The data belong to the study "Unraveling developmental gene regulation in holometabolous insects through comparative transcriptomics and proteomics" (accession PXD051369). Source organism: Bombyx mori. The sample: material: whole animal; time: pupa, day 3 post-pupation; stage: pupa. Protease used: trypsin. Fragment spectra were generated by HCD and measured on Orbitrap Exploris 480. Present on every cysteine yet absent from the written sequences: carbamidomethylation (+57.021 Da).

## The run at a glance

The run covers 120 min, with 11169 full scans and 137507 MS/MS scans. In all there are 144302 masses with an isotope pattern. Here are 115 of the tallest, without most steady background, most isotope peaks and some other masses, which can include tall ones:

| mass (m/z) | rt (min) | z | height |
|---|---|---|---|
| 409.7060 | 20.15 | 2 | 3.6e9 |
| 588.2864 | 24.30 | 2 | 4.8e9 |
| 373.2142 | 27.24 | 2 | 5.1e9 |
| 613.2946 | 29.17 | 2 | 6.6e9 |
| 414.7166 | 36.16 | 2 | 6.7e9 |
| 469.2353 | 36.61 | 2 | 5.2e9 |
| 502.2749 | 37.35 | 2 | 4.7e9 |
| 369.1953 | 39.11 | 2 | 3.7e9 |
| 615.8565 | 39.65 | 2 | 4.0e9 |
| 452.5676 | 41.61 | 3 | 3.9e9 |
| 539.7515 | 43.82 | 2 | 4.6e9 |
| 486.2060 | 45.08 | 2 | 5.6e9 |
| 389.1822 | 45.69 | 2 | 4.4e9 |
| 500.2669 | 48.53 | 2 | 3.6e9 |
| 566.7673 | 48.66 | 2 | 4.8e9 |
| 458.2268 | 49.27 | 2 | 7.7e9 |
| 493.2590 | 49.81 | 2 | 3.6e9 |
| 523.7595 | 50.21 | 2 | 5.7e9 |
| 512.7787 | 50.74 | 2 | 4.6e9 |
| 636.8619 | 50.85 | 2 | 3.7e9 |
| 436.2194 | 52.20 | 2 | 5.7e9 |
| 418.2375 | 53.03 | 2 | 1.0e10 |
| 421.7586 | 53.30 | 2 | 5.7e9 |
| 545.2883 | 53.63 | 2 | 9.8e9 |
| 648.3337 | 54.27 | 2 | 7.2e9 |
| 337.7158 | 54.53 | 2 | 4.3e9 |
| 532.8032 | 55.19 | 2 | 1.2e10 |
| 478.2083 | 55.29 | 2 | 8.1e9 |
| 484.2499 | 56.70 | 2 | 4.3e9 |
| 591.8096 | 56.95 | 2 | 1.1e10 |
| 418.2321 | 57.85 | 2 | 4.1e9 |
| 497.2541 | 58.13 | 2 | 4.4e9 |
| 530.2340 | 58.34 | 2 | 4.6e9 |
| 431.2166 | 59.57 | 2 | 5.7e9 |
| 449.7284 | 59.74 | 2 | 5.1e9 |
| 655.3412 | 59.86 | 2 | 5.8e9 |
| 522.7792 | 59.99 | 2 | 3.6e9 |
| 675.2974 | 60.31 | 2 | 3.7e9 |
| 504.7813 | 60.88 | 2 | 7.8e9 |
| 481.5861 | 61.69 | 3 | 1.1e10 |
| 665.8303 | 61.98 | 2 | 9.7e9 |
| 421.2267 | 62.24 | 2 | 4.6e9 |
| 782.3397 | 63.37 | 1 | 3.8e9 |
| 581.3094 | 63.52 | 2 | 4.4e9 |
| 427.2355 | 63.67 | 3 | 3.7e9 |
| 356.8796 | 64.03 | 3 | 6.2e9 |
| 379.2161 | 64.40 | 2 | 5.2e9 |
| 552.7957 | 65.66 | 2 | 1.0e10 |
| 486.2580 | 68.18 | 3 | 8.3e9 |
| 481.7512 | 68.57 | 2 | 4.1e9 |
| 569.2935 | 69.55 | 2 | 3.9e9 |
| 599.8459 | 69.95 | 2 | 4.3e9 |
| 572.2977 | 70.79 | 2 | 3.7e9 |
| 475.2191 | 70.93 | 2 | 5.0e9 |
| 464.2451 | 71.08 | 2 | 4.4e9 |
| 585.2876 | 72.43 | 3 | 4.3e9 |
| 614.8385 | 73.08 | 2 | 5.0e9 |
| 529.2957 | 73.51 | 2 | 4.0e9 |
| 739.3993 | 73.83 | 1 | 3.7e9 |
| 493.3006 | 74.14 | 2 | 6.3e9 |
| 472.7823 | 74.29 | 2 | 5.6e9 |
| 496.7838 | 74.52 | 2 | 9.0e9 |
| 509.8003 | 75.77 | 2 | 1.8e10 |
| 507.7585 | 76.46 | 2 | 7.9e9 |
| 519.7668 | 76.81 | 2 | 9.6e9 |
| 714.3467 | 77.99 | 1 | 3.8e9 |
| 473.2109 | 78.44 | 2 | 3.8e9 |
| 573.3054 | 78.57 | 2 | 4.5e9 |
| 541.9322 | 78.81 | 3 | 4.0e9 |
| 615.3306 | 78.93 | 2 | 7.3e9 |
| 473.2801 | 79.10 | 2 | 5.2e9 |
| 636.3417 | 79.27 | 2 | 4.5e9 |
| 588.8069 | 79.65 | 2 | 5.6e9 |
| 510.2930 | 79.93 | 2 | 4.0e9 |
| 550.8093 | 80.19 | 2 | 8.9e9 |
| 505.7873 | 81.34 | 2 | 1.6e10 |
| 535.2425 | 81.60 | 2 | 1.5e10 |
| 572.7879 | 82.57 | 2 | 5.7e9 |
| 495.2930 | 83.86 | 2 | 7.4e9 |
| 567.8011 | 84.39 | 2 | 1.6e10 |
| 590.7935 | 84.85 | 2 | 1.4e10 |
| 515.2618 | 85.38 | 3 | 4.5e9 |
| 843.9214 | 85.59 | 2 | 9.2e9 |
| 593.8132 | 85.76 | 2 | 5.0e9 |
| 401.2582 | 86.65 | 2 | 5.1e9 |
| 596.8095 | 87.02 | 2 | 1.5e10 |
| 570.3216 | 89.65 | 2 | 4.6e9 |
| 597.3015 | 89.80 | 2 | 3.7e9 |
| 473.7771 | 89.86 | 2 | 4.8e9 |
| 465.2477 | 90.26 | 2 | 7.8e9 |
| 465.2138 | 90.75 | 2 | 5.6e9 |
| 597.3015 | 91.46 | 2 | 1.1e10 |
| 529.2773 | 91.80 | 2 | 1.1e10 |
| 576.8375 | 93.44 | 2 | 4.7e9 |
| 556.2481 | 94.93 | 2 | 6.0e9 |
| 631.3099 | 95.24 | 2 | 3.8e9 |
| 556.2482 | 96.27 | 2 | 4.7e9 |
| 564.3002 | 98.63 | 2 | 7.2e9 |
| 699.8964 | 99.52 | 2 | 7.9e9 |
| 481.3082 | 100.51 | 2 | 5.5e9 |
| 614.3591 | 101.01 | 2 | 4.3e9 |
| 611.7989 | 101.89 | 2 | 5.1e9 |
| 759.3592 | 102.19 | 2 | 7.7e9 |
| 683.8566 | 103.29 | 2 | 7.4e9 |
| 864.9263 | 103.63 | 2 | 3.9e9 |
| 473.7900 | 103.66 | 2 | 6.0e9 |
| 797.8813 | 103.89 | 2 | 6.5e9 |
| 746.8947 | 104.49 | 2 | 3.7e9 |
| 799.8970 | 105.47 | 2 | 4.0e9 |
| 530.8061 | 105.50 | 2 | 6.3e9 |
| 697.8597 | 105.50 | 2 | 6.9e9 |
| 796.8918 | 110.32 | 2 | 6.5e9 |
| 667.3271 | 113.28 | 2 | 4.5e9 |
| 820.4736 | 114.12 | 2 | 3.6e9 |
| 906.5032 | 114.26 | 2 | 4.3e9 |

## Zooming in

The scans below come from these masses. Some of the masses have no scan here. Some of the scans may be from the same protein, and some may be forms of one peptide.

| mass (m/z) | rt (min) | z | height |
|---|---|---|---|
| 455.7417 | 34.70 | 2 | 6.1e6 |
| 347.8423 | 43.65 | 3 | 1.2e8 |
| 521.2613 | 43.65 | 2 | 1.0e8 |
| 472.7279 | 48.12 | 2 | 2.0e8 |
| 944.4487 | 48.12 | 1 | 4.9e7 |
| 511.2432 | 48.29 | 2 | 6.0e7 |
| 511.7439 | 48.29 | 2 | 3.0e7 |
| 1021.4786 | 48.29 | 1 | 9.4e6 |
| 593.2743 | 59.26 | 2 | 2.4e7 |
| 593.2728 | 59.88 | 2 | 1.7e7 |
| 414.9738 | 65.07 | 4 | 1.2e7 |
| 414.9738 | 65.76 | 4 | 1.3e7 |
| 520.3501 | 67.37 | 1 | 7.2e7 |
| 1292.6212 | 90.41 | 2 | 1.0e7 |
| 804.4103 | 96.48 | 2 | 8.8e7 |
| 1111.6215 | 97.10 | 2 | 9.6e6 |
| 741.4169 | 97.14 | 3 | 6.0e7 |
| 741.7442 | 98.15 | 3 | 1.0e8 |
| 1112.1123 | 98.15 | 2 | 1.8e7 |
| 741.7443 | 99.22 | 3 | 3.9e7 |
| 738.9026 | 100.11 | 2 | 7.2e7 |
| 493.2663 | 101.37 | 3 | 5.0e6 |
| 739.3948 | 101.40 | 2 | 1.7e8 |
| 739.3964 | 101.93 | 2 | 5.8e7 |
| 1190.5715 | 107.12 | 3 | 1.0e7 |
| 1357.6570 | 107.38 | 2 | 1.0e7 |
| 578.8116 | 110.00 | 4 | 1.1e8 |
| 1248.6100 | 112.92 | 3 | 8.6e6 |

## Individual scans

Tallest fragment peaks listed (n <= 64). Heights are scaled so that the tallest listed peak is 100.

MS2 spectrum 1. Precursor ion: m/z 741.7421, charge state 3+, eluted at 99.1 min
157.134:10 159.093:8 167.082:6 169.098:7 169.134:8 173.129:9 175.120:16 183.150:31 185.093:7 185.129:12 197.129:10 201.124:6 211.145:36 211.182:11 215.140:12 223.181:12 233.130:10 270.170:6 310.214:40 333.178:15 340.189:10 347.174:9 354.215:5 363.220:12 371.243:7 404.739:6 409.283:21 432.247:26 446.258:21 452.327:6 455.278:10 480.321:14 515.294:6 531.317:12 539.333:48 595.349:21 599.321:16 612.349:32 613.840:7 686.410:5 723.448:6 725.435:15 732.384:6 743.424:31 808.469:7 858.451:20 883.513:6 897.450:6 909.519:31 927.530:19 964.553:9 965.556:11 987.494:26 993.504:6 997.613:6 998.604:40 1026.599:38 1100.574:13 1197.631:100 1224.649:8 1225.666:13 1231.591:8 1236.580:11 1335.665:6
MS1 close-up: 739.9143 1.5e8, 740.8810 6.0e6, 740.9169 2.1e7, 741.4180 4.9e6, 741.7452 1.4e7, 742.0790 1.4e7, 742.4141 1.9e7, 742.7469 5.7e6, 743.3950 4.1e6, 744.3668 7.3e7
Top hit: TRPGSIITTVPLEN(deam)GFPAPVR
Confidence: confident, 99%
Source protein: Venom dipeptidyl peptidase 4 (100270778, A0A8R2R648)
Fragment matches: 175.12 y1 | 371.24 y3 | 539.33 y5 | 270.17 y5 2+ | 743.42 y7 | 858.45 y8 | 987.49 y9 | 1100.57 y10 | 1197.63 y11 | 599.32 y11 2+ | 612.35 b6 | 725.44 b7 | 363.22 b7 2+ | 927.53 b9 | 1026.60 b10 | 354.22 y3-NH3 | 808.47 b8-H2O | 404.74 b8-H2O 2+ | 909.52 b9-H2O | 998.60 a10 | 169.10 int(PA) | 169.13 int(VP-CO) | 173.13 int(SI-CO) | 183.15 int(PL-CO) | 197.13 int(VP) | 201.12 int(SI) | 211.15 int(PL) | 215.14 int(IT) | 310.21 int(VPL) | 340.19 int(PLE)

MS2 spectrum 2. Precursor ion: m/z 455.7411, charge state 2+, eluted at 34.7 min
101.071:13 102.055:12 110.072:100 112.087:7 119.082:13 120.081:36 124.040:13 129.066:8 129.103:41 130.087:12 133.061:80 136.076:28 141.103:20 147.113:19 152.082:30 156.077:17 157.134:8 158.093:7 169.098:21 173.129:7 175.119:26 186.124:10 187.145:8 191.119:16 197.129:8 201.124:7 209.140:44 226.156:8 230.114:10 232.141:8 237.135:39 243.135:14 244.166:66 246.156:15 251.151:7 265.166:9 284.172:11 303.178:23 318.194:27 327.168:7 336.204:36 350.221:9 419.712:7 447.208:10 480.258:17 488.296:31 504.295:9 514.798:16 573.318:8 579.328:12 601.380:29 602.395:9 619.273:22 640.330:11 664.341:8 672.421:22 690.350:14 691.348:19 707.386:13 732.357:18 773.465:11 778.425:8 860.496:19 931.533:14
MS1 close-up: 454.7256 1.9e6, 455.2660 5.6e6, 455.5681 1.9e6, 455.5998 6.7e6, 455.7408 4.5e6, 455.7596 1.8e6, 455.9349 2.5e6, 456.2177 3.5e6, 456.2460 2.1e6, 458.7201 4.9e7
Top hit: TQLHVAGAN
Confidence: leaning, 65%
Source protein: Venom dipeptidyl peptidase 4 (100270778, A0A8R2R648), if the peptide is right
Fragment matches: 133.06 y1 | 230.11 b2 | 480.26 b4 | 579.33 b5 | 707.39 b7 | 778.43 b8 | 664.34 y7-NH3 | 350.22 int(LHV) | 101.07 Imm-Q | 110.07 Imm-H

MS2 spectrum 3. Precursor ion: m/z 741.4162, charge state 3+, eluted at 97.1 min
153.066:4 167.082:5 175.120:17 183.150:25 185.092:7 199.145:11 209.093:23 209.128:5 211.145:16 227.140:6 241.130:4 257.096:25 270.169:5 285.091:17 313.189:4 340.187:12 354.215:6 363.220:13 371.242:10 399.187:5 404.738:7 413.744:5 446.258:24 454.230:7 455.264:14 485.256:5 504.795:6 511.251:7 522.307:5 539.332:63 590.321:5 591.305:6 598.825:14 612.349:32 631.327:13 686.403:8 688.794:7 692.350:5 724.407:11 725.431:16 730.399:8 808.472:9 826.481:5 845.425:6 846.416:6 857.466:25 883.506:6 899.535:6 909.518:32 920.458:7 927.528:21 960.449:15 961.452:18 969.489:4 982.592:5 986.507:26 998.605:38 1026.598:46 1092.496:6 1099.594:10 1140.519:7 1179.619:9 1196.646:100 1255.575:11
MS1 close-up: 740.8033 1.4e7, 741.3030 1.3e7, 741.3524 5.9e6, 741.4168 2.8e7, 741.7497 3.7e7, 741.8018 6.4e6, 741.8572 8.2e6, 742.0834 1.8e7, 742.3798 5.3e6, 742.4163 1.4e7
Compared with scan 1, the neutral mass is about 0.98 Da lighter. The peaks in common include scan 1's b7, b7 2+, b9, b10, y1, y3, y5 and y5 2+. Moved by the same mass, divided by the ion's charge: that scan's y8 to 857.47, y9 to 986.51, y10 to 1099.59, y11 to 1196.65, y11 2+ to 598.83.
Top hit: TRPGSIITTVPLENGFPAPVR
Confidence: confident, 99%
Source protein: Venom dipeptidyl peptidase 4 (100270778, A0A8R2R648)
Fragment matches: 175.12 y1 | 371.24 y3 | 539.33 y5 | 270.17 y5 2+ | 686.40 y6 | 857.47 y8 | 986.51 y9 | 1099.59 y10 | 1196.65 y11 | 598.83 y11 2+ | 612.35 b6 | 725.43 b7 | 363.22 b7 2+ | 826.48 b8 | 413.74 b8 2+ | 927.53 b9 | 1026.60 b10 | 354.22 y3-NH3 | 522.31 y5-NH3 | 969.49 y9-NH3 | 1179.62 y11-NH3 | 241.13 b2-NH3 | 808.47 b8-H2O | 404.74 b8-H2O 2+ | 909.52 b9-H2O | 455.26 b9-H2O 2+ | 504.80 b10-H2O 2+ | 899.54 a9 | 998.61 a10 | 183.15 int(PL-CO) | 211.15 int(PL) | 340.19 int(PLE) | 454.23 int(PLEN) | 511.25 int(PLENG)

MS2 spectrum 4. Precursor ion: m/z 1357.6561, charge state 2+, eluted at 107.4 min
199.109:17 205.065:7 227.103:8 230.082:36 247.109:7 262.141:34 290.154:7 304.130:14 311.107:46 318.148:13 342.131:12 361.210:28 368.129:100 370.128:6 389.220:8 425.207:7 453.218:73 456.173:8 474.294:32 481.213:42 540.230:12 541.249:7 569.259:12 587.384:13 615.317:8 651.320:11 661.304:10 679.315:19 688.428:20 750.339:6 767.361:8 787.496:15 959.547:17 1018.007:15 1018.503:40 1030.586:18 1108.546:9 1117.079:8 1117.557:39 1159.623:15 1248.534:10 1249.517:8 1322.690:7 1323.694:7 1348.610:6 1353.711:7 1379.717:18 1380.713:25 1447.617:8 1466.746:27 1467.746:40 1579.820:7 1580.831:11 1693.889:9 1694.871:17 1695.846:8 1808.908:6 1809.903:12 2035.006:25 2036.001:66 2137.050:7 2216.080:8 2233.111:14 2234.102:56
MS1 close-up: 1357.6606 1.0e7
Top hit: YM(ox)GLPTPEDN(deam)LSGYEAGDVTLLVDK
Confidence: leaning, 65%
Other contenders: YM(ox)GLPTPEDNLSGYEAGDVTLLVDK at M+1 [doubtful, 20%]
Source protein: Venom dipeptidyl peptidase 4 (100270778, A0A8R2R648)
Fragment matches for the leading candidate: 262.14 y2 | 361.21 y3 | 474.29 y4 | 587.38 y5 | 688.43 y6 | 787.50 y7 | 959.55 y9 | 1030.59 y10 | 1159.62 y11 | 1322.69 y12 | 1379.72 y13 | 1466.75 y14 | 1579.82 y15 | 1694.87 y16 | 1809.90 y17 | 2036.00 y19 | 1018.50 y19 2+ | 2137.05 y20 | 2234.10 y21 | 1117.56 y21 2+ | 311.11 b2 | 368.13 b3 | 481.21 b4 | 679.32 b6 | 1248.53 b11 | 2216.08 y21-H2O | 1108.55 y21-H2O 2+ | 247.11 b2-CH4SO | 304.13 b3-CH4SO | 615.32 b6-CH4SO | 661.30 b6-H2O | 453.22 a4 | 651.32 a6 | 199.11 int(PT) | 205.07 int(M(ox)G) | 227.10 int(PE) | 318.15 int(M(ox)GL) | 342.13 int(PED) | 425.21 int(PTPE) | 540.23 int(PTPED) | 1323.69 y12 13C | 1380.71 y13 13C | 1467.75 y14 13C | 1580.83 y15 13C

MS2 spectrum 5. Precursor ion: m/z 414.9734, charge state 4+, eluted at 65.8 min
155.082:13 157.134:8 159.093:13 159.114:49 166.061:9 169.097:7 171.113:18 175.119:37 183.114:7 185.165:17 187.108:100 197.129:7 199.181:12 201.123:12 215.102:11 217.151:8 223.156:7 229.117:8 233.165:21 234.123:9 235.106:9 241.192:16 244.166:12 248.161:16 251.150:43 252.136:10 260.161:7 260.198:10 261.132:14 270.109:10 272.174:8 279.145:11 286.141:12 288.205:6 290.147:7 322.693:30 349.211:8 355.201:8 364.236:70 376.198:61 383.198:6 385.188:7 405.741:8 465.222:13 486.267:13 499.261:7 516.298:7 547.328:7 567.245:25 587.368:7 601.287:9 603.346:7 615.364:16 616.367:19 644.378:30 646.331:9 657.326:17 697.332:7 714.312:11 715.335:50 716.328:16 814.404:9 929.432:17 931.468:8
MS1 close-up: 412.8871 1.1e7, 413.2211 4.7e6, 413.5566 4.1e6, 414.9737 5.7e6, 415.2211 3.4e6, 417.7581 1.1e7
Top hit: LHLPPGLDVNDHTTK
Confidence: confident, 99%
Source protein: Venom dipeptidyl peptidase 4 (100270778, A0A8R2R648)
Fragment matches: 248.16 y2 | 349.21 y3 | 486.27 y4 | 601.29 y5 | 715.34 y6 | 814.40 y7 | 929.43 y8 | 465.22 y8 2+ | 251.15 b2 | 364.24 b3 | 615.36 b6 | 697.33 y6-H2O | 646.33 b12-NH3 2+ | 223.16 a2 | 587.37 a6 | 252.14 int(PPG) | 286.14 int(GLD)

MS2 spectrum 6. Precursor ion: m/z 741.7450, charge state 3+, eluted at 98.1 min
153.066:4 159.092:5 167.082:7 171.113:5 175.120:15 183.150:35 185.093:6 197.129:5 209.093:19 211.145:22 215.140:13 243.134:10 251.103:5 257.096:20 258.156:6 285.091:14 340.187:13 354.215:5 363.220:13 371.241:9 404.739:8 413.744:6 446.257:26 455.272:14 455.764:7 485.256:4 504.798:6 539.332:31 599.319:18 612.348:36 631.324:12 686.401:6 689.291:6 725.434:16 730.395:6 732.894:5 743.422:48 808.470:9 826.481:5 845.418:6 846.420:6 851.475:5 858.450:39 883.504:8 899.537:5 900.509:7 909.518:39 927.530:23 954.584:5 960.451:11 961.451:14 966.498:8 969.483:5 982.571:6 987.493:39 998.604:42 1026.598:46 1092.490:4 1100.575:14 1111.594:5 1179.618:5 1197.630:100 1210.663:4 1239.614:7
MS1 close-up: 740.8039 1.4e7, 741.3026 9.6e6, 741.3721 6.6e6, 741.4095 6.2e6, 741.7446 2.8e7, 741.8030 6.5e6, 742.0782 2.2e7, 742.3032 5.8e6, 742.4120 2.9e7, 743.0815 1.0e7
The same precursor as scan 1. Shared peaks include scan 1's y3, y5, y7, y8, y9, y10, y11 and y11 2+.
Top hit: TRPGSIITTVPLEN(deam)GFPAPVR
Confidence: confident, 99%
Source protein: Venom dipeptidyl peptidase 4 (100270778, A0A8R2R648)
Fragment matches: 175.12 y1 | 371.24 y3 | 539.33 y5 | 686.40 y6 | 743.42 y7 | 858.45 y8 | 987.49 y9 | 1100.58 y10 | 1197.63 y11 | 599.32 y11 2+ | 258.16 b2 | 612.35 b6 | 725.43 b7 | 363.22 b7 2+ | 826.48 b8 | 413.74 b8 2+ | 927.53 b9 | 1026.60 b10 | 354.22 y3-NH3 | 969.48 y9-H2O | 1179.62 y11-H2O | 808.47 b8-H2O | 404.74 b8-H2O 2+ | 909.52 b9-H2O | 504.80 b10-H2O 2+ | 899.54 a9 | 998.60 a10 | 183.15 int(PL-CO) | 197.13 int(VP) | 211.15 int(PL) | 215.14 int(IT) | 243.13 int(LE) | 340.19 int(PLE)

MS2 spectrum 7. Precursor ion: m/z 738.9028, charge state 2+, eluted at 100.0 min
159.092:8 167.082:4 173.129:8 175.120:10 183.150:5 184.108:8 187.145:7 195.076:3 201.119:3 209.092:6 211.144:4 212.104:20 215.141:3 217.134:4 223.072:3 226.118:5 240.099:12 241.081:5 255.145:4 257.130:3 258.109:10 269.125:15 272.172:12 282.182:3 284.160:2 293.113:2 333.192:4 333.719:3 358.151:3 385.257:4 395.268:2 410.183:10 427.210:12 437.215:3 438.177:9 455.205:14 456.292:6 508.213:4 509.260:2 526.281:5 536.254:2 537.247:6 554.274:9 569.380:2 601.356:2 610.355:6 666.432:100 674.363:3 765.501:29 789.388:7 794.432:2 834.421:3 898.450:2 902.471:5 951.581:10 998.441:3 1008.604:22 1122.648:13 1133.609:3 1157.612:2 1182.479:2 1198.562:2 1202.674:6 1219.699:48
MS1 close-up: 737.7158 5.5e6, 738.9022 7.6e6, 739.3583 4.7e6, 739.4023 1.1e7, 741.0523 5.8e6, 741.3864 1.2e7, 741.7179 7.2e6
Top hit: EQPNGWVPIALPR
Confidence: confident, 99%
Source protein: Venom dipeptidyl peptidase 4 (100270778, A0A8R2R648)
Fragment matches: 175.12 y1 | 272.17 y2 | 385.26 y3 | 456.29 y4 | 569.38 y5 | 666.43 y6 | 333.72 y6 2+ | 765.50 y7 | 951.58 y8 | 1008.60 y9 | 1122.65 y10 | 1219.70 y11 | 610.36 y11 2+ | 258.11 b2 | 255.15 y2-NH3 | 1202.67 y11-NH3 | 240.10 b2-H2O | 241.08 b2-NH3 | 508.21 b5-H2O | 183.15 int(PI-CO) | 184.11 int(PN-CO) | 211.14 int(PI) | 212.10 int(PN) | 226.12 int(QP) | 269.13 int(PNG) | 282.18 int(PIA) | 358.15 int(NGW) | 395.27 int(PIAL) | 455.21 int(PNGW) | 554.27 int(PNGWV) | 159.09 Imm-W

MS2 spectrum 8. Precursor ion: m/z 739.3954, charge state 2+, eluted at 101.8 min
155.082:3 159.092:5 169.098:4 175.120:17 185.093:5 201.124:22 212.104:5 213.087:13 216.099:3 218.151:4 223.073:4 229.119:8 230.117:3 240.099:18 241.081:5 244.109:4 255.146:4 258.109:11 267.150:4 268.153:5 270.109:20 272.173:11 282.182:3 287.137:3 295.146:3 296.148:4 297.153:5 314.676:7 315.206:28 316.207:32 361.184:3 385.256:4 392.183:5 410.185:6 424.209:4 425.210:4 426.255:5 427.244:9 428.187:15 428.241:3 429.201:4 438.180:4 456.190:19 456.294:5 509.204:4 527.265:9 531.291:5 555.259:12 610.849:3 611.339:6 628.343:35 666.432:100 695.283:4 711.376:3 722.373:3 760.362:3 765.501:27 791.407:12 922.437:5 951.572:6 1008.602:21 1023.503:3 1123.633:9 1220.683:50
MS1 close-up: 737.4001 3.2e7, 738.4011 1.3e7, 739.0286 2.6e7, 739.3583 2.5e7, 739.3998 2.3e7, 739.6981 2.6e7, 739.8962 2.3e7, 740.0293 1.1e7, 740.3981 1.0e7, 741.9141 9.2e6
Compared with scan 7, the neutral mass is about 0.99 Da heavier. Recurring here: scan 7's y1, y2, y3, y4, y6, y7, y8 and y9. Moved by the same mass, divided by the ion's charge: scan 7's y10 to 1123.63, y11 to 1220.68, y11 2+ to 610.85.
Top hit: EQPN(deam)GWVPIALPR
Confidence: confident, 99%
Source protein: Venom dipeptidyl peptidase 4 (100270778, A0A8R2R648)
Fragment matches: 175.12 y1 | 272.17 y2 | 385.26 y3 | 456.29 y4 | 666.43 y6 | 765.50 y7 | 951.57 y8 | 1008.60 y9 | 1123.63 y10 | 1220.68 y11 | 610.85 y11 2+ | 258.11 b2 | 255.15 y2-NH3 | 240.10 b2-H2O | 241.08 b2-NH3 | 509.20 b5-H2O | 695.28 b6-H2O | 230.12 a2 | 185.09 int(PN(deam)-CO) | 213.09 int(PN(deam)) | 244.11 int(GW) | 270.11 int(PN(deam)G) | 282.18 int(PIA) | 456.19 int(PN(deam)GW) | 555.26 int(PN(deam)GWV) | 159.09 Imm-W

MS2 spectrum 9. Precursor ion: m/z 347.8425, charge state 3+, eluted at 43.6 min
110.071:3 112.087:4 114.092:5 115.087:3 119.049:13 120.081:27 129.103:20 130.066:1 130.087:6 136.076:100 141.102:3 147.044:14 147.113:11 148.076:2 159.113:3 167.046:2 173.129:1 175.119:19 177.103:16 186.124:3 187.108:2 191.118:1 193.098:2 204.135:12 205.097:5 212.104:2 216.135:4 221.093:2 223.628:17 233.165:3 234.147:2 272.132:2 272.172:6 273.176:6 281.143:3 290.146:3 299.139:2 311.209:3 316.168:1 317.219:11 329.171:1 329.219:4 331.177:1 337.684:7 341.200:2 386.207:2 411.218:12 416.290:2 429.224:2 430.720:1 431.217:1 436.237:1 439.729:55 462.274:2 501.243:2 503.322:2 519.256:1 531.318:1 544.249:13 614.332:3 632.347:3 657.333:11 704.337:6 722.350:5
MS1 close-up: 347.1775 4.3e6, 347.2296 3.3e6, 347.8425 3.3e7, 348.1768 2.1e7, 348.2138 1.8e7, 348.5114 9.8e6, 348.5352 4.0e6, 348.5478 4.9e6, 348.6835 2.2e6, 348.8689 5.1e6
Top hit: YGFIDRDR
Confidence: confident, 99%
Source protein: Venom dipeptidyl peptidase 4 (100270778, A0A8R2R648)
Fragment matches: 175.12 y1 | 290.15 y2 | 223.63 y3 2+ | 281.14 y4 2+ | 337.68 y5 2+ | 411.22 y6 2+ | 439.73 y7 2+ | 221.09 b2 | 429.22 y3-NH3 | 544.25 y4-NH3 | 657.33 y5-NH3 | 329.17 y5-NH3 2+ | 430.72 y7-H2O 2+ | 431.22 y7-NH3 2+ | 193.10 a2 | 177.10 int(GF-CO) | 205.10 int(GF) | 112.09 Imm-R-NH3 | 120.08 Imm-F | 136.08 Imm-Y
Another precursor seems to contribute: SKLPNSVLGK, 3+, precursor 348.21. Ions: 147.11 y1 | 204.14 y2 | 216.14 b2 | 317.22 y3 | 329.22 b3 | 416.29 y4 | 503.32 y5

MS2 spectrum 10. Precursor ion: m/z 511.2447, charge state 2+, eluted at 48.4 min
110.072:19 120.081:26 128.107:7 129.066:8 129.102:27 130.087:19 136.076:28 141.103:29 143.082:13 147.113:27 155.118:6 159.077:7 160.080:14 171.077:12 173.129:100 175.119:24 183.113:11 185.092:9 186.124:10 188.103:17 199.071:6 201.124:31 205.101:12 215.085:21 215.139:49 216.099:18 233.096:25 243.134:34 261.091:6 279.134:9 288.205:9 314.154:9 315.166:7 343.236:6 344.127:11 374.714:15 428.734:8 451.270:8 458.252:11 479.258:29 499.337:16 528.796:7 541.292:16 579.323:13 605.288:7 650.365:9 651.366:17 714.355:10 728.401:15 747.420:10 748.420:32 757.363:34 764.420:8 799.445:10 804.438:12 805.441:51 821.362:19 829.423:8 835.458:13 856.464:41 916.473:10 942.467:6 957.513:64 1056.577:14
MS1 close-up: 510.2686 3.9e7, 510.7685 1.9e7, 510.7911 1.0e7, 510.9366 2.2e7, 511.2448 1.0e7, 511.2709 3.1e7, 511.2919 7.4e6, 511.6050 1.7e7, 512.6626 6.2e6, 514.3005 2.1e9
Top hit: TVTDM(ox)PWR
Confidence: confident, 98%
Source protein: Venom dipeptidyl peptidase 4 (100270778, A0A8R2R648)
Fragment matches: 175.12 y1 | 458.25 y3 | 605.29 y4 | 821.36 y6 | 201.12 b2 | 541.29 y4-CH4SO | 757.36 y6-CH4SO | 183.11 b2-H2O | 173.13 a2
Another precursor seems to contribute: IEMTVTGANDRPVK, 3+, precursor 510.94. Ions: 147.11 y1 | 243.13 b2 | 343.24 y3 | 499.34 y4 | 799.45 y7 | 856.46 y8 | 957.51 y9 | 1056.58 y10

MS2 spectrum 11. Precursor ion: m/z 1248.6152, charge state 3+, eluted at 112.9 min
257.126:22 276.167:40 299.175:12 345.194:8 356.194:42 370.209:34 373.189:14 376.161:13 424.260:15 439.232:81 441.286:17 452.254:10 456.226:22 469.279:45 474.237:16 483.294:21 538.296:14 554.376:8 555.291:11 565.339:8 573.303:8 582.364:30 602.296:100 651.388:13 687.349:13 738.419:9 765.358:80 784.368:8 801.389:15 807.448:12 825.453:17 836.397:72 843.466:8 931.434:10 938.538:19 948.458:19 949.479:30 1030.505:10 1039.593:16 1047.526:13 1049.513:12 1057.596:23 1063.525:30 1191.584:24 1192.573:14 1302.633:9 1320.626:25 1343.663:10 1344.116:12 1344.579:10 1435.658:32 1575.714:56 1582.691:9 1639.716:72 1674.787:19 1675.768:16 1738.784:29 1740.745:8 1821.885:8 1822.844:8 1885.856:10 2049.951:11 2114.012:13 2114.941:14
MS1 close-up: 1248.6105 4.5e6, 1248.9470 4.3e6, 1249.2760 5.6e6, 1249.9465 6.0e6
Top hit: VAGQIISSSITPGAFTVNN(deam)FVGM(ox)DEQNLAYYYTR
Confidence: doubtful, 35%
Other contenders: VAGQIISSSITPGAFTVN(deam)NFVGM(ox)DEQNLAYYYTR [doubtful, 35%]; VAGQIISSSITPGAFTVNNFVGM(ox)DEQNLAYYYTR at M+1 [doubtful, 15%]
Source protein: Venom dipeptidyl peptidase 4 (100270778, A0A8R2R648)
Fragment matches for the leading candidate: 276.17 y2 | 439.23 y3 | 602.30 y4 | 765.36 y5 | 836.40 y6 | 949.48 y7 | 1063.53 y8 | 1191.58 y9 | 1320.63 y10 | 1435.66 y11 | 1582.69 y12 | 1639.72 y13 | 1738.78 y14 | 1885.86 y15 | 2114.94 y17 | 1344.12 y23 2+ | 356.19 b4 | 469.28 b5 | 582.36 b6 | 843.47 b9 | 1057.60 b11 | 1575.71 y13-CH4SO | 1674.79 y14-CH4SO | 452.25 b5-NH3 | 565.34 b6-NH3 | 651.39 b7-H2O | 738.42 b8-H2O | 825.45 b9-H2O | 938.54 b10-H2O | 1039.59 b11-H2O | 441.29 a5 | 257.13 int(AGQ) | 299.18 int(GQI) | 370.21 int(AGQI) | 373.19 int(PGAF) | 474.24 int(PGAFT) | 573.30 int(PGAFTV)

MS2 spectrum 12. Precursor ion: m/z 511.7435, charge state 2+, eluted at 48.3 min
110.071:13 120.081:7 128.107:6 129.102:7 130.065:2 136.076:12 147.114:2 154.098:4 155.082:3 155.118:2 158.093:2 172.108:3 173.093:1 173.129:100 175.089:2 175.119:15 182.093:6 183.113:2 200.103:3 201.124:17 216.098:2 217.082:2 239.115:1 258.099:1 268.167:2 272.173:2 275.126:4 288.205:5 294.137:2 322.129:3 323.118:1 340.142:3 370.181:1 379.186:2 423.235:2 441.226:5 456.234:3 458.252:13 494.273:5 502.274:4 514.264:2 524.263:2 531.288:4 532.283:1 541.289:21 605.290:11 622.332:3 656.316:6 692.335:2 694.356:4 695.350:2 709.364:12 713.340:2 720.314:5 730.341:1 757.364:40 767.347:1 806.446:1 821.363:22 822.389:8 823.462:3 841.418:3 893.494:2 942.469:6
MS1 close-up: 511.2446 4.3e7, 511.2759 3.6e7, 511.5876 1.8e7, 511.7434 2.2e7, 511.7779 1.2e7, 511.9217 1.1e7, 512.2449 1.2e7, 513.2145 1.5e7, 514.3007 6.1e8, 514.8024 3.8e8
Top hit: TVTDM(ox)PWR at M+1
Confidence: confident, 99%
Source protein: Venom dipeptidyl peptidase 4 (100270778, A0A8R2R648)
Fragment matches: 175.12 y1 | 458.25 y3 | 605.29 y4 | 720.31 y5 | 821.36 y6 | 201.12 b2 | 158.09 y1-NH3 | 441.23 y3-NH3 | 541.29 y4-CH4SO | 656.32 y5-CH4SO | 757.36 y6-CH4SO | 183.11 b2-H2O | 173.13 a2 | 217.08 int(TD)

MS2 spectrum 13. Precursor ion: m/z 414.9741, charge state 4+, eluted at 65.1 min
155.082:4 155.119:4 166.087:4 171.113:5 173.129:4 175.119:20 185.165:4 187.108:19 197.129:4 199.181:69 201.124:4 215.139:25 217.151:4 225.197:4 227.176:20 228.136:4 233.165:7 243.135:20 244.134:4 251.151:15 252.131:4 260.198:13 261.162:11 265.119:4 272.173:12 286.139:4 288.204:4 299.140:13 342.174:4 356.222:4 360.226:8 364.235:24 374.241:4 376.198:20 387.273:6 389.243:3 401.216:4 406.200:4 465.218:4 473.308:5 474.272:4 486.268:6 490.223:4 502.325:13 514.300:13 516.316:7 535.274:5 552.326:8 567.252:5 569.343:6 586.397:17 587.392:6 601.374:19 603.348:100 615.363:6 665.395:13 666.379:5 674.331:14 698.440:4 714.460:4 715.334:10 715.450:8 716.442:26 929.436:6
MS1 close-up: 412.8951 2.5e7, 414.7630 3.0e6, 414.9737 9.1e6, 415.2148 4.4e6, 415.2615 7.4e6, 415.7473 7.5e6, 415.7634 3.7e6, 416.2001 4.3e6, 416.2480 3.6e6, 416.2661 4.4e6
Same precursor as scan 5. Recurring here: scan 5's b2, b3, b6, y4, y6, y8 and y8 2+.
Top hit: LHLPPGLDVNDHTTK
Confidence: fairly confident, 90%
Source protein: Venom dipeptidyl peptidase 4 (100270778, A0A8R2R648)
Fragment matches: 486.27 y4 | 715.33 y6 | 929.44 y8 | 465.22 y8 2+ | 251.15 b2 | 364.24 b3 | 615.36 b6

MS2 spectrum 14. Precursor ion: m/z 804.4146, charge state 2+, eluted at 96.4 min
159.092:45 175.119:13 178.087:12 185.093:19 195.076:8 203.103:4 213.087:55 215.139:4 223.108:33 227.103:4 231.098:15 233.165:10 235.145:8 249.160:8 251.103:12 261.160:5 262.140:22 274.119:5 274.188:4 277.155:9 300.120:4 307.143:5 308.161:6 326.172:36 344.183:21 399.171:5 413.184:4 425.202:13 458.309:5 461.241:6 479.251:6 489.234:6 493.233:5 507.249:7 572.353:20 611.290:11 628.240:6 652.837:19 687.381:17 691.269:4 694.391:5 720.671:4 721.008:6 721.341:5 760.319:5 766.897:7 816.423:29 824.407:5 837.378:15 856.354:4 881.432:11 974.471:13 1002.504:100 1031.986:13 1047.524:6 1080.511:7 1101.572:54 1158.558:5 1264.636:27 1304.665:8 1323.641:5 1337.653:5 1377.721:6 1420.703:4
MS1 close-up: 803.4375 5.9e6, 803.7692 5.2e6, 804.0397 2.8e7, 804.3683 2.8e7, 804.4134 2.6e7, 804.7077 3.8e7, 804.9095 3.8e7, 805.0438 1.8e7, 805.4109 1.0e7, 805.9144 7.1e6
Top hit: ETLYVWEDNAIVR
Confidence: fairly confident, 90%
Source protein: Venom dipeptidyl peptidase 4 (100270778, A0A8R2R648)
Fragment matches: 175.12 y1 | 274.19 y2 | 458.31 y4 | 572.35 y5 | 687.38 y6 | 816.42 y7 | 1002.50 y8 | 1101.57 y9 | 1264.64 y10 | 1377.72 y11 | 231.10 b2 | 344.18 b3 | 507.25 b4 | 213.09 b2-H2O | 326.17 b3-H2O | 489.23 b4-H2O | 203.10 a2 | 479.25 a4 | 215.14 int(TL) | 249.16 int(LY-CO) | 277.16 int(LY) | 159.09 Imm-W

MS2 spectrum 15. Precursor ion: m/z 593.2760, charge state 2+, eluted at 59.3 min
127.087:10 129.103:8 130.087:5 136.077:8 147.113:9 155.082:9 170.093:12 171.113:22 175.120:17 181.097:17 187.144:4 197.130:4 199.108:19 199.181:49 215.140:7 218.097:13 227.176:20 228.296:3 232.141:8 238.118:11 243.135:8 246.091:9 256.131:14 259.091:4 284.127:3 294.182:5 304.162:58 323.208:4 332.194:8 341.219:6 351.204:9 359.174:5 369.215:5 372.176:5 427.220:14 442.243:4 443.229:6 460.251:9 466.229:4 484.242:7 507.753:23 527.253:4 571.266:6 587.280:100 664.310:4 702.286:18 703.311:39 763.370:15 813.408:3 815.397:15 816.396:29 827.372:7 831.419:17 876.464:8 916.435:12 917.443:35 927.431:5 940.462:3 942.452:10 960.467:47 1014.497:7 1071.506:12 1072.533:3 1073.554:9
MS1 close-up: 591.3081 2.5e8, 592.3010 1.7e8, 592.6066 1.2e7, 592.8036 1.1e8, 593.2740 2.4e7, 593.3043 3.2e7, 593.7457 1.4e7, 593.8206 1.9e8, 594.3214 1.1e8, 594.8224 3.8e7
Top hit: NMIYM(ox)VADGR
Confidence: fairly confident, 90%
Source protein: Venom dipeptidyl peptidase 4 (100270778, A0A8R2R648)
Fragment matches: 175.12 y1 | 232.14 y2 | 664.31 y6 | 827.37 y7 | 940.46 y8 | 1071.51 y9 | 246.09 b2 | 359.17 b3 | 876.46 y8-CH4SO | 527.25 y9-H2O 2+ | 218.10 a2 | 136.08 Imm-Y
Another precursor seems to contribute: LLEELEQGQK, 2+, precursor 593.82. Ions: 147.11 y1 | 227.18 b2 | 332.19 y3 | 460.25 y4 | 831.42 y7 | 960.47 y8 | 1073.55 y9

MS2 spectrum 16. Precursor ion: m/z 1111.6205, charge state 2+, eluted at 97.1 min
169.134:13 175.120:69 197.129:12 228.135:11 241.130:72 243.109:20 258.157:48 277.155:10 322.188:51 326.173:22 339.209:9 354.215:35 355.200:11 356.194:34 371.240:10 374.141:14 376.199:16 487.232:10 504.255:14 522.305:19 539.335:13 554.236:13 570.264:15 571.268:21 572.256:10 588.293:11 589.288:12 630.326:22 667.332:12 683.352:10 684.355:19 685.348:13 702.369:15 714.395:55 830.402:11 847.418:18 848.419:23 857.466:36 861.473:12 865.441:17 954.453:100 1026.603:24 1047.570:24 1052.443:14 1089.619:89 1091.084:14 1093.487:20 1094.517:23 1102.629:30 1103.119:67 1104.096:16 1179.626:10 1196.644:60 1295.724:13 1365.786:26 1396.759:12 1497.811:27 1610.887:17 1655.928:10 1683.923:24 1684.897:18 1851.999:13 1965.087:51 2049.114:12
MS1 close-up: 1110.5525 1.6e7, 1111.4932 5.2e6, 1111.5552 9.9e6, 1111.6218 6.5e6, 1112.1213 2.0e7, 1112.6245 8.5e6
The same neutral mass as scan 3, in a different charge state and at about the same time. Recurring here: that scan's b10, y1, y3, y5, y8 and y11.
Top hit: TRPGSIITTVPLENGFPAPVR
Confidence: confident, 99%
Source protein: Venom dipeptidyl peptidase 4 (100270778, A0A8R2R648)
Fragment matches: 175.12 y1 | 371.24 y3 | 539.34 y5 | 857.47 y8 | 1196.64 y11 | 1295.72 y12 | 1396.76 y13 | 1497.81 y14 | 1610.89 y15 | 1965.09 y19 | 258.16 b2 | 1026.60 b10 | 1365.79 b13 | 1683.92 b16 | 1852.00 b18 | 354.22 y3-NH3 | 522.31 y5-NH3 | 1179.63 y11-NH3 | 241.13 b2-NH3 | 1102.63 precursor-H2O 2+ | 1103.12 precursor-NH3 2+ | 169.13 int(VP-CO) | 197.13 int(VP) | 355.20 int(PGSI)

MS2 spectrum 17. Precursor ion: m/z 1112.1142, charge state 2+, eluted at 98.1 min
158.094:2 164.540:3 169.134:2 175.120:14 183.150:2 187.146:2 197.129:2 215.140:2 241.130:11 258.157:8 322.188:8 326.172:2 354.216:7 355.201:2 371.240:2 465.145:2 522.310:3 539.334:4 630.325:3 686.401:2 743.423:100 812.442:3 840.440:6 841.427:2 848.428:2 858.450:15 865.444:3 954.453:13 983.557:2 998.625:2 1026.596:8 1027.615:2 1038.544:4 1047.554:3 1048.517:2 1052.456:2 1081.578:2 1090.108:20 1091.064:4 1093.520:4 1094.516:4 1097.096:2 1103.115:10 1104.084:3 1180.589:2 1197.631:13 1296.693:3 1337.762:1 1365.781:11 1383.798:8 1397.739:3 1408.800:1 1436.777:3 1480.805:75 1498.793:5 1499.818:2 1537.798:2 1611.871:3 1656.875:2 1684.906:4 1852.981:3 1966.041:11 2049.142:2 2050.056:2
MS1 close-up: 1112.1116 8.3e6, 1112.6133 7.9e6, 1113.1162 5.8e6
Same neutral mass as scan 6, at another charge and at about the same time. Shared peaks include that scan's b10, y1, y3, y5, y6, y7, y8 and y11.
Top hit: TRPGSIITTVPLEN(deam)GFPAPVR
Confidence: confident, 99%
Source protein: Venom dipeptidyl peptidase 4 (100270778, A0A8R2R648)
Fragment matches: 175.12 y1 | 371.24 y3 | 539.33 y5 | 686.40 y6 | 743.42 y7 | 858.45 y8 | 1197.63 y11 | 1296.69 y12 | 1397.74 y13 | 1498.79 y14 | 1611.87 y15 | 1966.04 y19 | 258.16 b2 | 1026.60 b10 | 1365.78 b13 | 1480.81 b14 | 1684.91 b16 | 1852.98 b18 | 158.09 y1-NH3 | 354.22 y3-NH3 | 522.31 y5-NH3 | 841.43 y8-NH3 | 1180.59 y11-NH3 | 241.13 b2-NH3 | 1103.12 precursor-H2O 2+ | 169.13 int(VP-CO) | 187.15 int(IT-CO) | 197.13 int(VP) | 215.14 int(IT) | 355.20 int(PGSI)

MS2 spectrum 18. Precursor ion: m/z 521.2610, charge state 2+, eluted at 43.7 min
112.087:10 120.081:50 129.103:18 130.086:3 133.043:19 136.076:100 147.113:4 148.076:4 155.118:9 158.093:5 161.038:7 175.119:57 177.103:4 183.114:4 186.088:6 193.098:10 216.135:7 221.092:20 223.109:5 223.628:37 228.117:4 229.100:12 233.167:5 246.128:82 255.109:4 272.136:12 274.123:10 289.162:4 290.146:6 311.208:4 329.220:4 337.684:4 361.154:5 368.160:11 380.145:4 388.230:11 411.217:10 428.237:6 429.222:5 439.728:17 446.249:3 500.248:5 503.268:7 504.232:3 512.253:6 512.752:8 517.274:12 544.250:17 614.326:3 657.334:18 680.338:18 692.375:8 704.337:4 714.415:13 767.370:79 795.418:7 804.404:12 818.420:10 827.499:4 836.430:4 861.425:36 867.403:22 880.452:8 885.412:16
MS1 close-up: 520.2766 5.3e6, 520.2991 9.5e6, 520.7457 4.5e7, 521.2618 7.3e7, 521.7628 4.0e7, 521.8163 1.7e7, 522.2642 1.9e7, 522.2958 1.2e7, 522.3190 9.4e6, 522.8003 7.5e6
Same neutral mass as scan 9, at another charge and at about the same time. Shared peaks include scan 9's b2, y1, y2, y5 2+, y6 2+ and y7 2+.
Top hit: YGFIDRDR
Confidence: confident, 99%
Source protein: Venom dipeptidyl peptidase 4 (100270778, A0A8R2R648)
Fragment matches: 175.12 y1 | 290.15 y2 | 446.25 y3 | 337.68 y5 2+ | 411.22 y6 2+ | 439.73 y7 2+ | 221.09 b2 | 368.16 b3 | 867.40 b7 | 158.09 y1-NH3 | 272.14 y2-H2O | 428.24 y3-H2O | 429.22 y3-NH3 | 544.25 y4-NH3 | 657.33 y5-NH3 | 804.40 y6-NH3 | 861.43 y7-NH3 | 193.10 a2 | 512.25 precursor-H2O 2+ | 512.75 precursor-NH3 2+ | 500.25 int(IDRD) | 112.09 Imm-R-NH3 | 120.08 Imm-F | 136.08 Imm-Y
Another precursor seems to contribute: CLSYEVNR, 2+, precursor 520.75. Ions: 274.12 b2 | 289.16 y2 | 361.15 b3 | 388.23 y3 | 517.27 y4 | 680.34 y5 | 767.37 y6 | 880.45 y7

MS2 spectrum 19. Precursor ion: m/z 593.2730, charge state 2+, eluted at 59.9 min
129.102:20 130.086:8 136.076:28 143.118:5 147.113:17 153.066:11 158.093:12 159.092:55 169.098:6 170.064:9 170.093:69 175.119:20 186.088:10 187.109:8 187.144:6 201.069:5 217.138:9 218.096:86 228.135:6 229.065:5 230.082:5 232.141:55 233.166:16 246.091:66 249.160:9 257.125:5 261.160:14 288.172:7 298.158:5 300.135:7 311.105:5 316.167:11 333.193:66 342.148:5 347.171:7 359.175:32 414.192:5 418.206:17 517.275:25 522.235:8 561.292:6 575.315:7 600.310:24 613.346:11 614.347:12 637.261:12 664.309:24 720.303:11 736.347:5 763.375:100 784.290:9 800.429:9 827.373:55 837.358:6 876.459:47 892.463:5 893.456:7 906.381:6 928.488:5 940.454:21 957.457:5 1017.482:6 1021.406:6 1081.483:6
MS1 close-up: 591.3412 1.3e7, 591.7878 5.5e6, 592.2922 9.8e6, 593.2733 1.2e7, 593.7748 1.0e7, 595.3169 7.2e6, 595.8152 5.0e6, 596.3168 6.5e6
Same precursor as scan 15. Shared peaks include that scan's b2, b3, y1, y2, y6, y7 and y8.
Top hit: NMIYM(ox)VADGR
Confidence: confident, 99%
Source protein: Venom dipeptidyl peptidase 4 (100270778, A0A8R2R648)
Fragment matches: 175.12 y1 | 232.14 y2 | 347.17 y3 | 418.21 y4 | 517.28 y5 | 664.31 y6 | 827.37 y7 | 414.19 y7 2+ | 940.45 y8 | 246.09 b2 | 359.18 b3 | 522.24 b4 | 158.09 y1-NH3 | 600.31 y6-CH4SO | 763.38 y7-CH4SO | 876.46 y8-CH4SO | 229.07 b2-NH3 | 342.15 b3-NH3 | 218.10 a2 | 311.11 int(YM(ox)) | 136.08 Imm-Y

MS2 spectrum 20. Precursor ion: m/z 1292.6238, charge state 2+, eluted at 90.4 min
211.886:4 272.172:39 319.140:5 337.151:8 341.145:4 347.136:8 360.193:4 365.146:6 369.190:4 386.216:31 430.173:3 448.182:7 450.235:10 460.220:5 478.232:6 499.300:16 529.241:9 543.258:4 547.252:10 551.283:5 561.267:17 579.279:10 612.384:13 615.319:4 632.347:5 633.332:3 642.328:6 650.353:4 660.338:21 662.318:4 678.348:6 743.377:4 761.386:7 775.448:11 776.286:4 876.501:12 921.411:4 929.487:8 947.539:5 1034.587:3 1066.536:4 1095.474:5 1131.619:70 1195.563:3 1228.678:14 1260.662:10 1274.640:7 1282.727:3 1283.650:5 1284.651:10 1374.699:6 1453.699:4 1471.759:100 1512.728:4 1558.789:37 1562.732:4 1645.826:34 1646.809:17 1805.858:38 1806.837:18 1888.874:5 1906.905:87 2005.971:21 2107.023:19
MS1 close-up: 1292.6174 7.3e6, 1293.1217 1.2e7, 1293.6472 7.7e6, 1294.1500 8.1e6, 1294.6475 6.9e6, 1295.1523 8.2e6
Top hit: GGSYLTVTCSSPNEPSATYIINPR
Confidence: confident, 99%
Source protein: Venom dipeptidyl peptidase 4 (100270778, A0A8R2R648)
Fragment matches: 272.17 y2 | 386.22 y3 | 499.30 y4 | 612.38 y5 | 775.45 y6 | 876.50 y7 | 947.54 y8 | 1131.62 y10 | 1260.66 y11 | 1374.70 y12 | 1471.76 y13 | 1558.79 y14 | 1645.83 y15 | 1805.86 y16 | 1906.91 y17 | 2005.97 y18 | 2107.02 y19 | 365.15 b4 | 478.23 b5 | 579.28 b6 | 678.35 b7 | 369.19 y3-NH3 | 347.14 b4-H2O | 460.22 b5-H2O | 561.27 b6-H2O | 660.34 b7-H2O | 761.39 b8-H2O | 921.41 b9-H2O | 1095.47 b11-H2O | 337.15 a4 | 450.24 a5 | 551.28 a6 | 650.35 a7 | 341.15 int(PNE)

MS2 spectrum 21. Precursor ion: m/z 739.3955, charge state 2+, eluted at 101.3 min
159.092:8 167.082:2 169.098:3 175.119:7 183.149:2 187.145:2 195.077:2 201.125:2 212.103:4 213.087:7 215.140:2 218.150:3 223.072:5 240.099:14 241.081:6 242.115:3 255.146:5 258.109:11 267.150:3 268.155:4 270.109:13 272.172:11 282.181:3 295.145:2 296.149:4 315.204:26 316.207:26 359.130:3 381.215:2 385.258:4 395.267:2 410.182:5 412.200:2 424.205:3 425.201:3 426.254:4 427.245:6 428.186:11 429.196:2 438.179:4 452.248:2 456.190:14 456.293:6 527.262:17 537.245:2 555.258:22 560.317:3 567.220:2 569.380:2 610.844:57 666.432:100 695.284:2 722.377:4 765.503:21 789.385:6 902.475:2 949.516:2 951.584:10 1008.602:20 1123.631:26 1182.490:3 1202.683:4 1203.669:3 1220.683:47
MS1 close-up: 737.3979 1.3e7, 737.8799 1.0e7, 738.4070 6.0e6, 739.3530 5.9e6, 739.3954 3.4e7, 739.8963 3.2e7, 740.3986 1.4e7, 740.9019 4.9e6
Same precursor as scan 8. The peaks in common include that scan's y4, y6, y7, y8, y9, y10, y11 and y11 2+.
Top hit: EQPN(deam)GWVPIALPR
Confidence: confident, 99%
Source protein: Venom dipeptidyl peptidase 4 (100270778, A0A8R2R648)
Fragment matches: 175.12 y1 | 272.17 y2 | 385.26 y3 | 456.29 y4 | 569.38 y5 | 666.43 y6 | 765.50 y7 | 951.58 y8 | 1008.60 y9 | 1123.63 y10 | 1220.68 y11 | 610.84 y11 2+ | 258.11 b2 | 255.15 y2-NH3 | 240.10 b2-H2O | 241.08 b2-NH3 | 695.28 b6-H2O | 213.09 int(PN(deam)) | 270.11 int(PN(deam)G) | 282.18 int(PIA) | 395.27 int(PIAL) | 456.19 int(PN(deam)GW) | 555.26 int(PN(deam)GWV) | 159.09 Imm-W

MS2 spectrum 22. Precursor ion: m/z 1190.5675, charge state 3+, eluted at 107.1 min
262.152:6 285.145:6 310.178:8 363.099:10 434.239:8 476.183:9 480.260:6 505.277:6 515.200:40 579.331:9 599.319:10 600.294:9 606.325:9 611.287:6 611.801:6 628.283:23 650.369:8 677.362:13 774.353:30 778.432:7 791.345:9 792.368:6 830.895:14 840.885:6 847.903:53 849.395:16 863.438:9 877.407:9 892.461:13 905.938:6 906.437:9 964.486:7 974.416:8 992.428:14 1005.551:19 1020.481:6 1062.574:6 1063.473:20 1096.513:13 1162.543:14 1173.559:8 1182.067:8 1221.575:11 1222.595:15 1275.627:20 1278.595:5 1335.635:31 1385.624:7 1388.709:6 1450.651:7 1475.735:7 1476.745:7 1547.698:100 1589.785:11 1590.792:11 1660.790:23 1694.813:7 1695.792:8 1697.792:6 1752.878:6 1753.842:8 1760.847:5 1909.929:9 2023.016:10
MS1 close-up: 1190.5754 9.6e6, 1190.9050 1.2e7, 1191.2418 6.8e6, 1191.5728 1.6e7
Top hit: TQLHVAGANIGCLSCDLVLPDGGPCTWATATASR
Confidence: confident, 99%
Source protein: Venom dipeptidyl peptidase 4 (100270778, A0A8R2R648)
Fragment matches: 262.15 y2 | 434.24 y4 | 505.28 y5 | 606.33 y6 | 677.36 y7 | 863.44 y8 | 964.49 y9 | 1221.58 y11 | 611.29 y11 2+ | 1278.60 y12 | 1335.64 y13 | 1450.65 y14 | 1547.70 y15 | 774.35 y15 2+ | 1660.79 y16 | 830.90 y16 2+ | 480.26 b4 | 579.33 b5 | 650.37 b6 | 778.43 b8 | 892.46 b9 | 1005.55 b10 | 1062.57 b11 | 1222.60 b12 | 611.80 b12 2+ | 1697.79 b16 | 849.40 b16 2+ | 905.94 b17 2+ | 1909.93 b18 | 2023.02 b19 | 840.89 b16-NH3 2+ | 363.10 int(SCD) | 476.18 int(LSCD) | 906.44 b17 2+ 13C

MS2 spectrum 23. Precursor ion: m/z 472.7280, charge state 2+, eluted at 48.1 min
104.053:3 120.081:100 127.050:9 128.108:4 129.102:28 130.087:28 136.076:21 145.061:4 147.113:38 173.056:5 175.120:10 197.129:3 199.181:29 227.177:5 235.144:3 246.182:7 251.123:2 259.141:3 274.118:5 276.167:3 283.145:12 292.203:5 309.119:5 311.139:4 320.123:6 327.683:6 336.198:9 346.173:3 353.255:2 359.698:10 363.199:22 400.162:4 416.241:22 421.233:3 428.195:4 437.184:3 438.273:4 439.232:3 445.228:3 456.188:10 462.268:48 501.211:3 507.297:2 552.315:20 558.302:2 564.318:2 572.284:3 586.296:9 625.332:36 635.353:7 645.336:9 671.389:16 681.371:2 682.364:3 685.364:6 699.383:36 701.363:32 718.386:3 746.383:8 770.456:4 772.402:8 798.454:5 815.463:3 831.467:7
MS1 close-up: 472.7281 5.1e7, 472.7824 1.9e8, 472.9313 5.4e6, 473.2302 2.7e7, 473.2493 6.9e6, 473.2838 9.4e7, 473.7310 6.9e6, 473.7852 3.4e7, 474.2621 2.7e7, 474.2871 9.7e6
Top hit: GDFYVSTR
Confidence: confident, 99%
Source protein: Venom dipeptidyl peptidase 4 (100270778, A0A8R2R648)
Fragment matches: 175.12 y1 | 276.17 y2 | 363.20 y3 | 462.27 y4 | 625.33 y5 | 772.40 y6 | 173.06 b2 | 320.12 b3 | 259.14 y2-NH3 | 346.17 y3-NH3 | 145.06 a2 | 120.08 Imm-F | 136.08 Imm-Y

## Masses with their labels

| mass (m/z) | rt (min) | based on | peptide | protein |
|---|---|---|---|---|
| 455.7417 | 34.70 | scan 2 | TQLHVAGAN (uncertain) | Venom dipeptidyl peptidase 4 (A0A8R2R648), if the peptide is right |
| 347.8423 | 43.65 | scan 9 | YGFIDRDR | Venom dipeptidyl peptidase 4 (A0A8R2R648) |
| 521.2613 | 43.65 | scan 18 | YGFIDRDR | Venom dipeptidyl peptidase 4 (A0A8R2R648) |
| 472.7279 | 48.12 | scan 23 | GDFYVSTR | Venom dipeptidyl peptidase 4 (A0A8R2R648) |
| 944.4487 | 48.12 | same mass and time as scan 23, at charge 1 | GDFYVSTR | Venom dipeptidyl peptidase 4 (A0A8R2R648) |
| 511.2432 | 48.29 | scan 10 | TVTDM(ox)PWR | Venom dipeptidyl peptidase 4 (A0A8R2R648) |
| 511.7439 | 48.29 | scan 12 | TVTDM(ox)PWR at M+1 | Venom dipeptidyl peptidase 4 (A0A8R2R648) |
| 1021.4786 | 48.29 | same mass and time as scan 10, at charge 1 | TVTDM(ox)PWR | Venom dipeptidyl peptidase 4 (A0A8R2R648) |
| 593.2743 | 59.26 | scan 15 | NMIYM(ox)VADGR | Venom dipeptidyl peptidase 4 (A0A8R2R648) |
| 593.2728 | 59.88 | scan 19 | NMIYM(ox)VADGR | Venom dipeptidyl peptidase 4 (A0A8R2R648) |
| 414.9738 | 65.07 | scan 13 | LHLPPGLDVNDHTTK | Venom dipeptidyl peptidase 4 (A0A8R2R648) |
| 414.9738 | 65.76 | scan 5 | LHLPPGLDVNDHTTK | Venom dipeptidyl peptidase 4 (A0A8R2R648) |
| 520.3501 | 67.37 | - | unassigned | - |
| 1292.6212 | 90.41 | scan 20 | GGSYLTVTCSSPNEPSATYIINPR | Venom dipeptidyl peptidase 4 (A0A8R2R648) |
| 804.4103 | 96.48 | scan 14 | ETLYVWEDNAIVR | Venom dipeptidyl peptidase 4 (A0A8R2R648) |
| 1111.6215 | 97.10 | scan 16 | TRPGSIITTVPLENGFPAPVR | Venom dipeptidyl peptidase 4 (A0A8R2R648) |
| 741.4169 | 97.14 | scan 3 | TRPGSIITTVPLENGFPAPVR | Venom dipeptidyl peptidase 4 (A0A8R2R648) |
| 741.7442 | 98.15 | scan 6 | TRPGSIITTVPLEN(deam)GFPAPVR | Venom dipeptidyl peptidase 4 (A0A8R2R648) |
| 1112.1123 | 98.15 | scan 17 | TRPGSIITTVPLEN(deam)GFPAPVR | Venom dipeptidyl peptidase 4 (A0A8R2R648) |
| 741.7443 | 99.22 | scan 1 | TRPGSIITTVPLEN(deam)GFPAPVR | Venom dipeptidyl peptidase 4 (A0A8R2R648) |
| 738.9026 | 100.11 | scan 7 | EQPNGWVPIALPR | Venom dipeptidyl peptidase 4 (A0A8R2R648) |
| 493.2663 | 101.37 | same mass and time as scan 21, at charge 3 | EQPN(deam)GWVPIALPR | Venom dipeptidyl peptidase 4 (A0A8R2R648) |
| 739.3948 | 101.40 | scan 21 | EQPN(deam)GWVPIALPR | Venom dipeptidyl peptidase 4 (A0A8R2R648) |
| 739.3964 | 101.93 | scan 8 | EQPN(deam)GWVPIALPR | Venom dipeptidyl peptidase 4 (A0A8R2R648) |
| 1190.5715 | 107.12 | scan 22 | TQLHVAGANIGCLSCDLVLPDGGPCTWATATASR | Venom dipeptidyl peptidase 4 (A0A8R2R648) |
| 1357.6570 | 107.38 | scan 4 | YM(ox)GLPTPEDN(deam)LSGYEAGDVTLLVDK (uncertain) | Venom dipeptidyl peptidase 4 (A0A8R2R648) |
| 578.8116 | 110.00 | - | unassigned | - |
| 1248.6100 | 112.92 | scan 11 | VAGQIISSSITPGAFTVNN(deam)FVGM(ox)DEQNLAYYYTR (uncertain) | Venom dipeptidyl peptidase 4 (A0A8R2R648) |

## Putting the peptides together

- Scans 1, 3, 4, 5, 6, 7, 8, 9, 10, 11, 12, 13, 14, 15, 16, 17, 18, 19, 20, 21, 22 and 23: 12 peptides of Venom dipeptidyl peptidase 4 (100270778, A0A8R2R648). These scans cover residues 1164-1176, 1181-1188, 1208-1307, 1310-1322, 1329-1364, 1397-1406, 1442-1449 and 1497-1521 of its 1590 residues. Scan 2 may belong here too.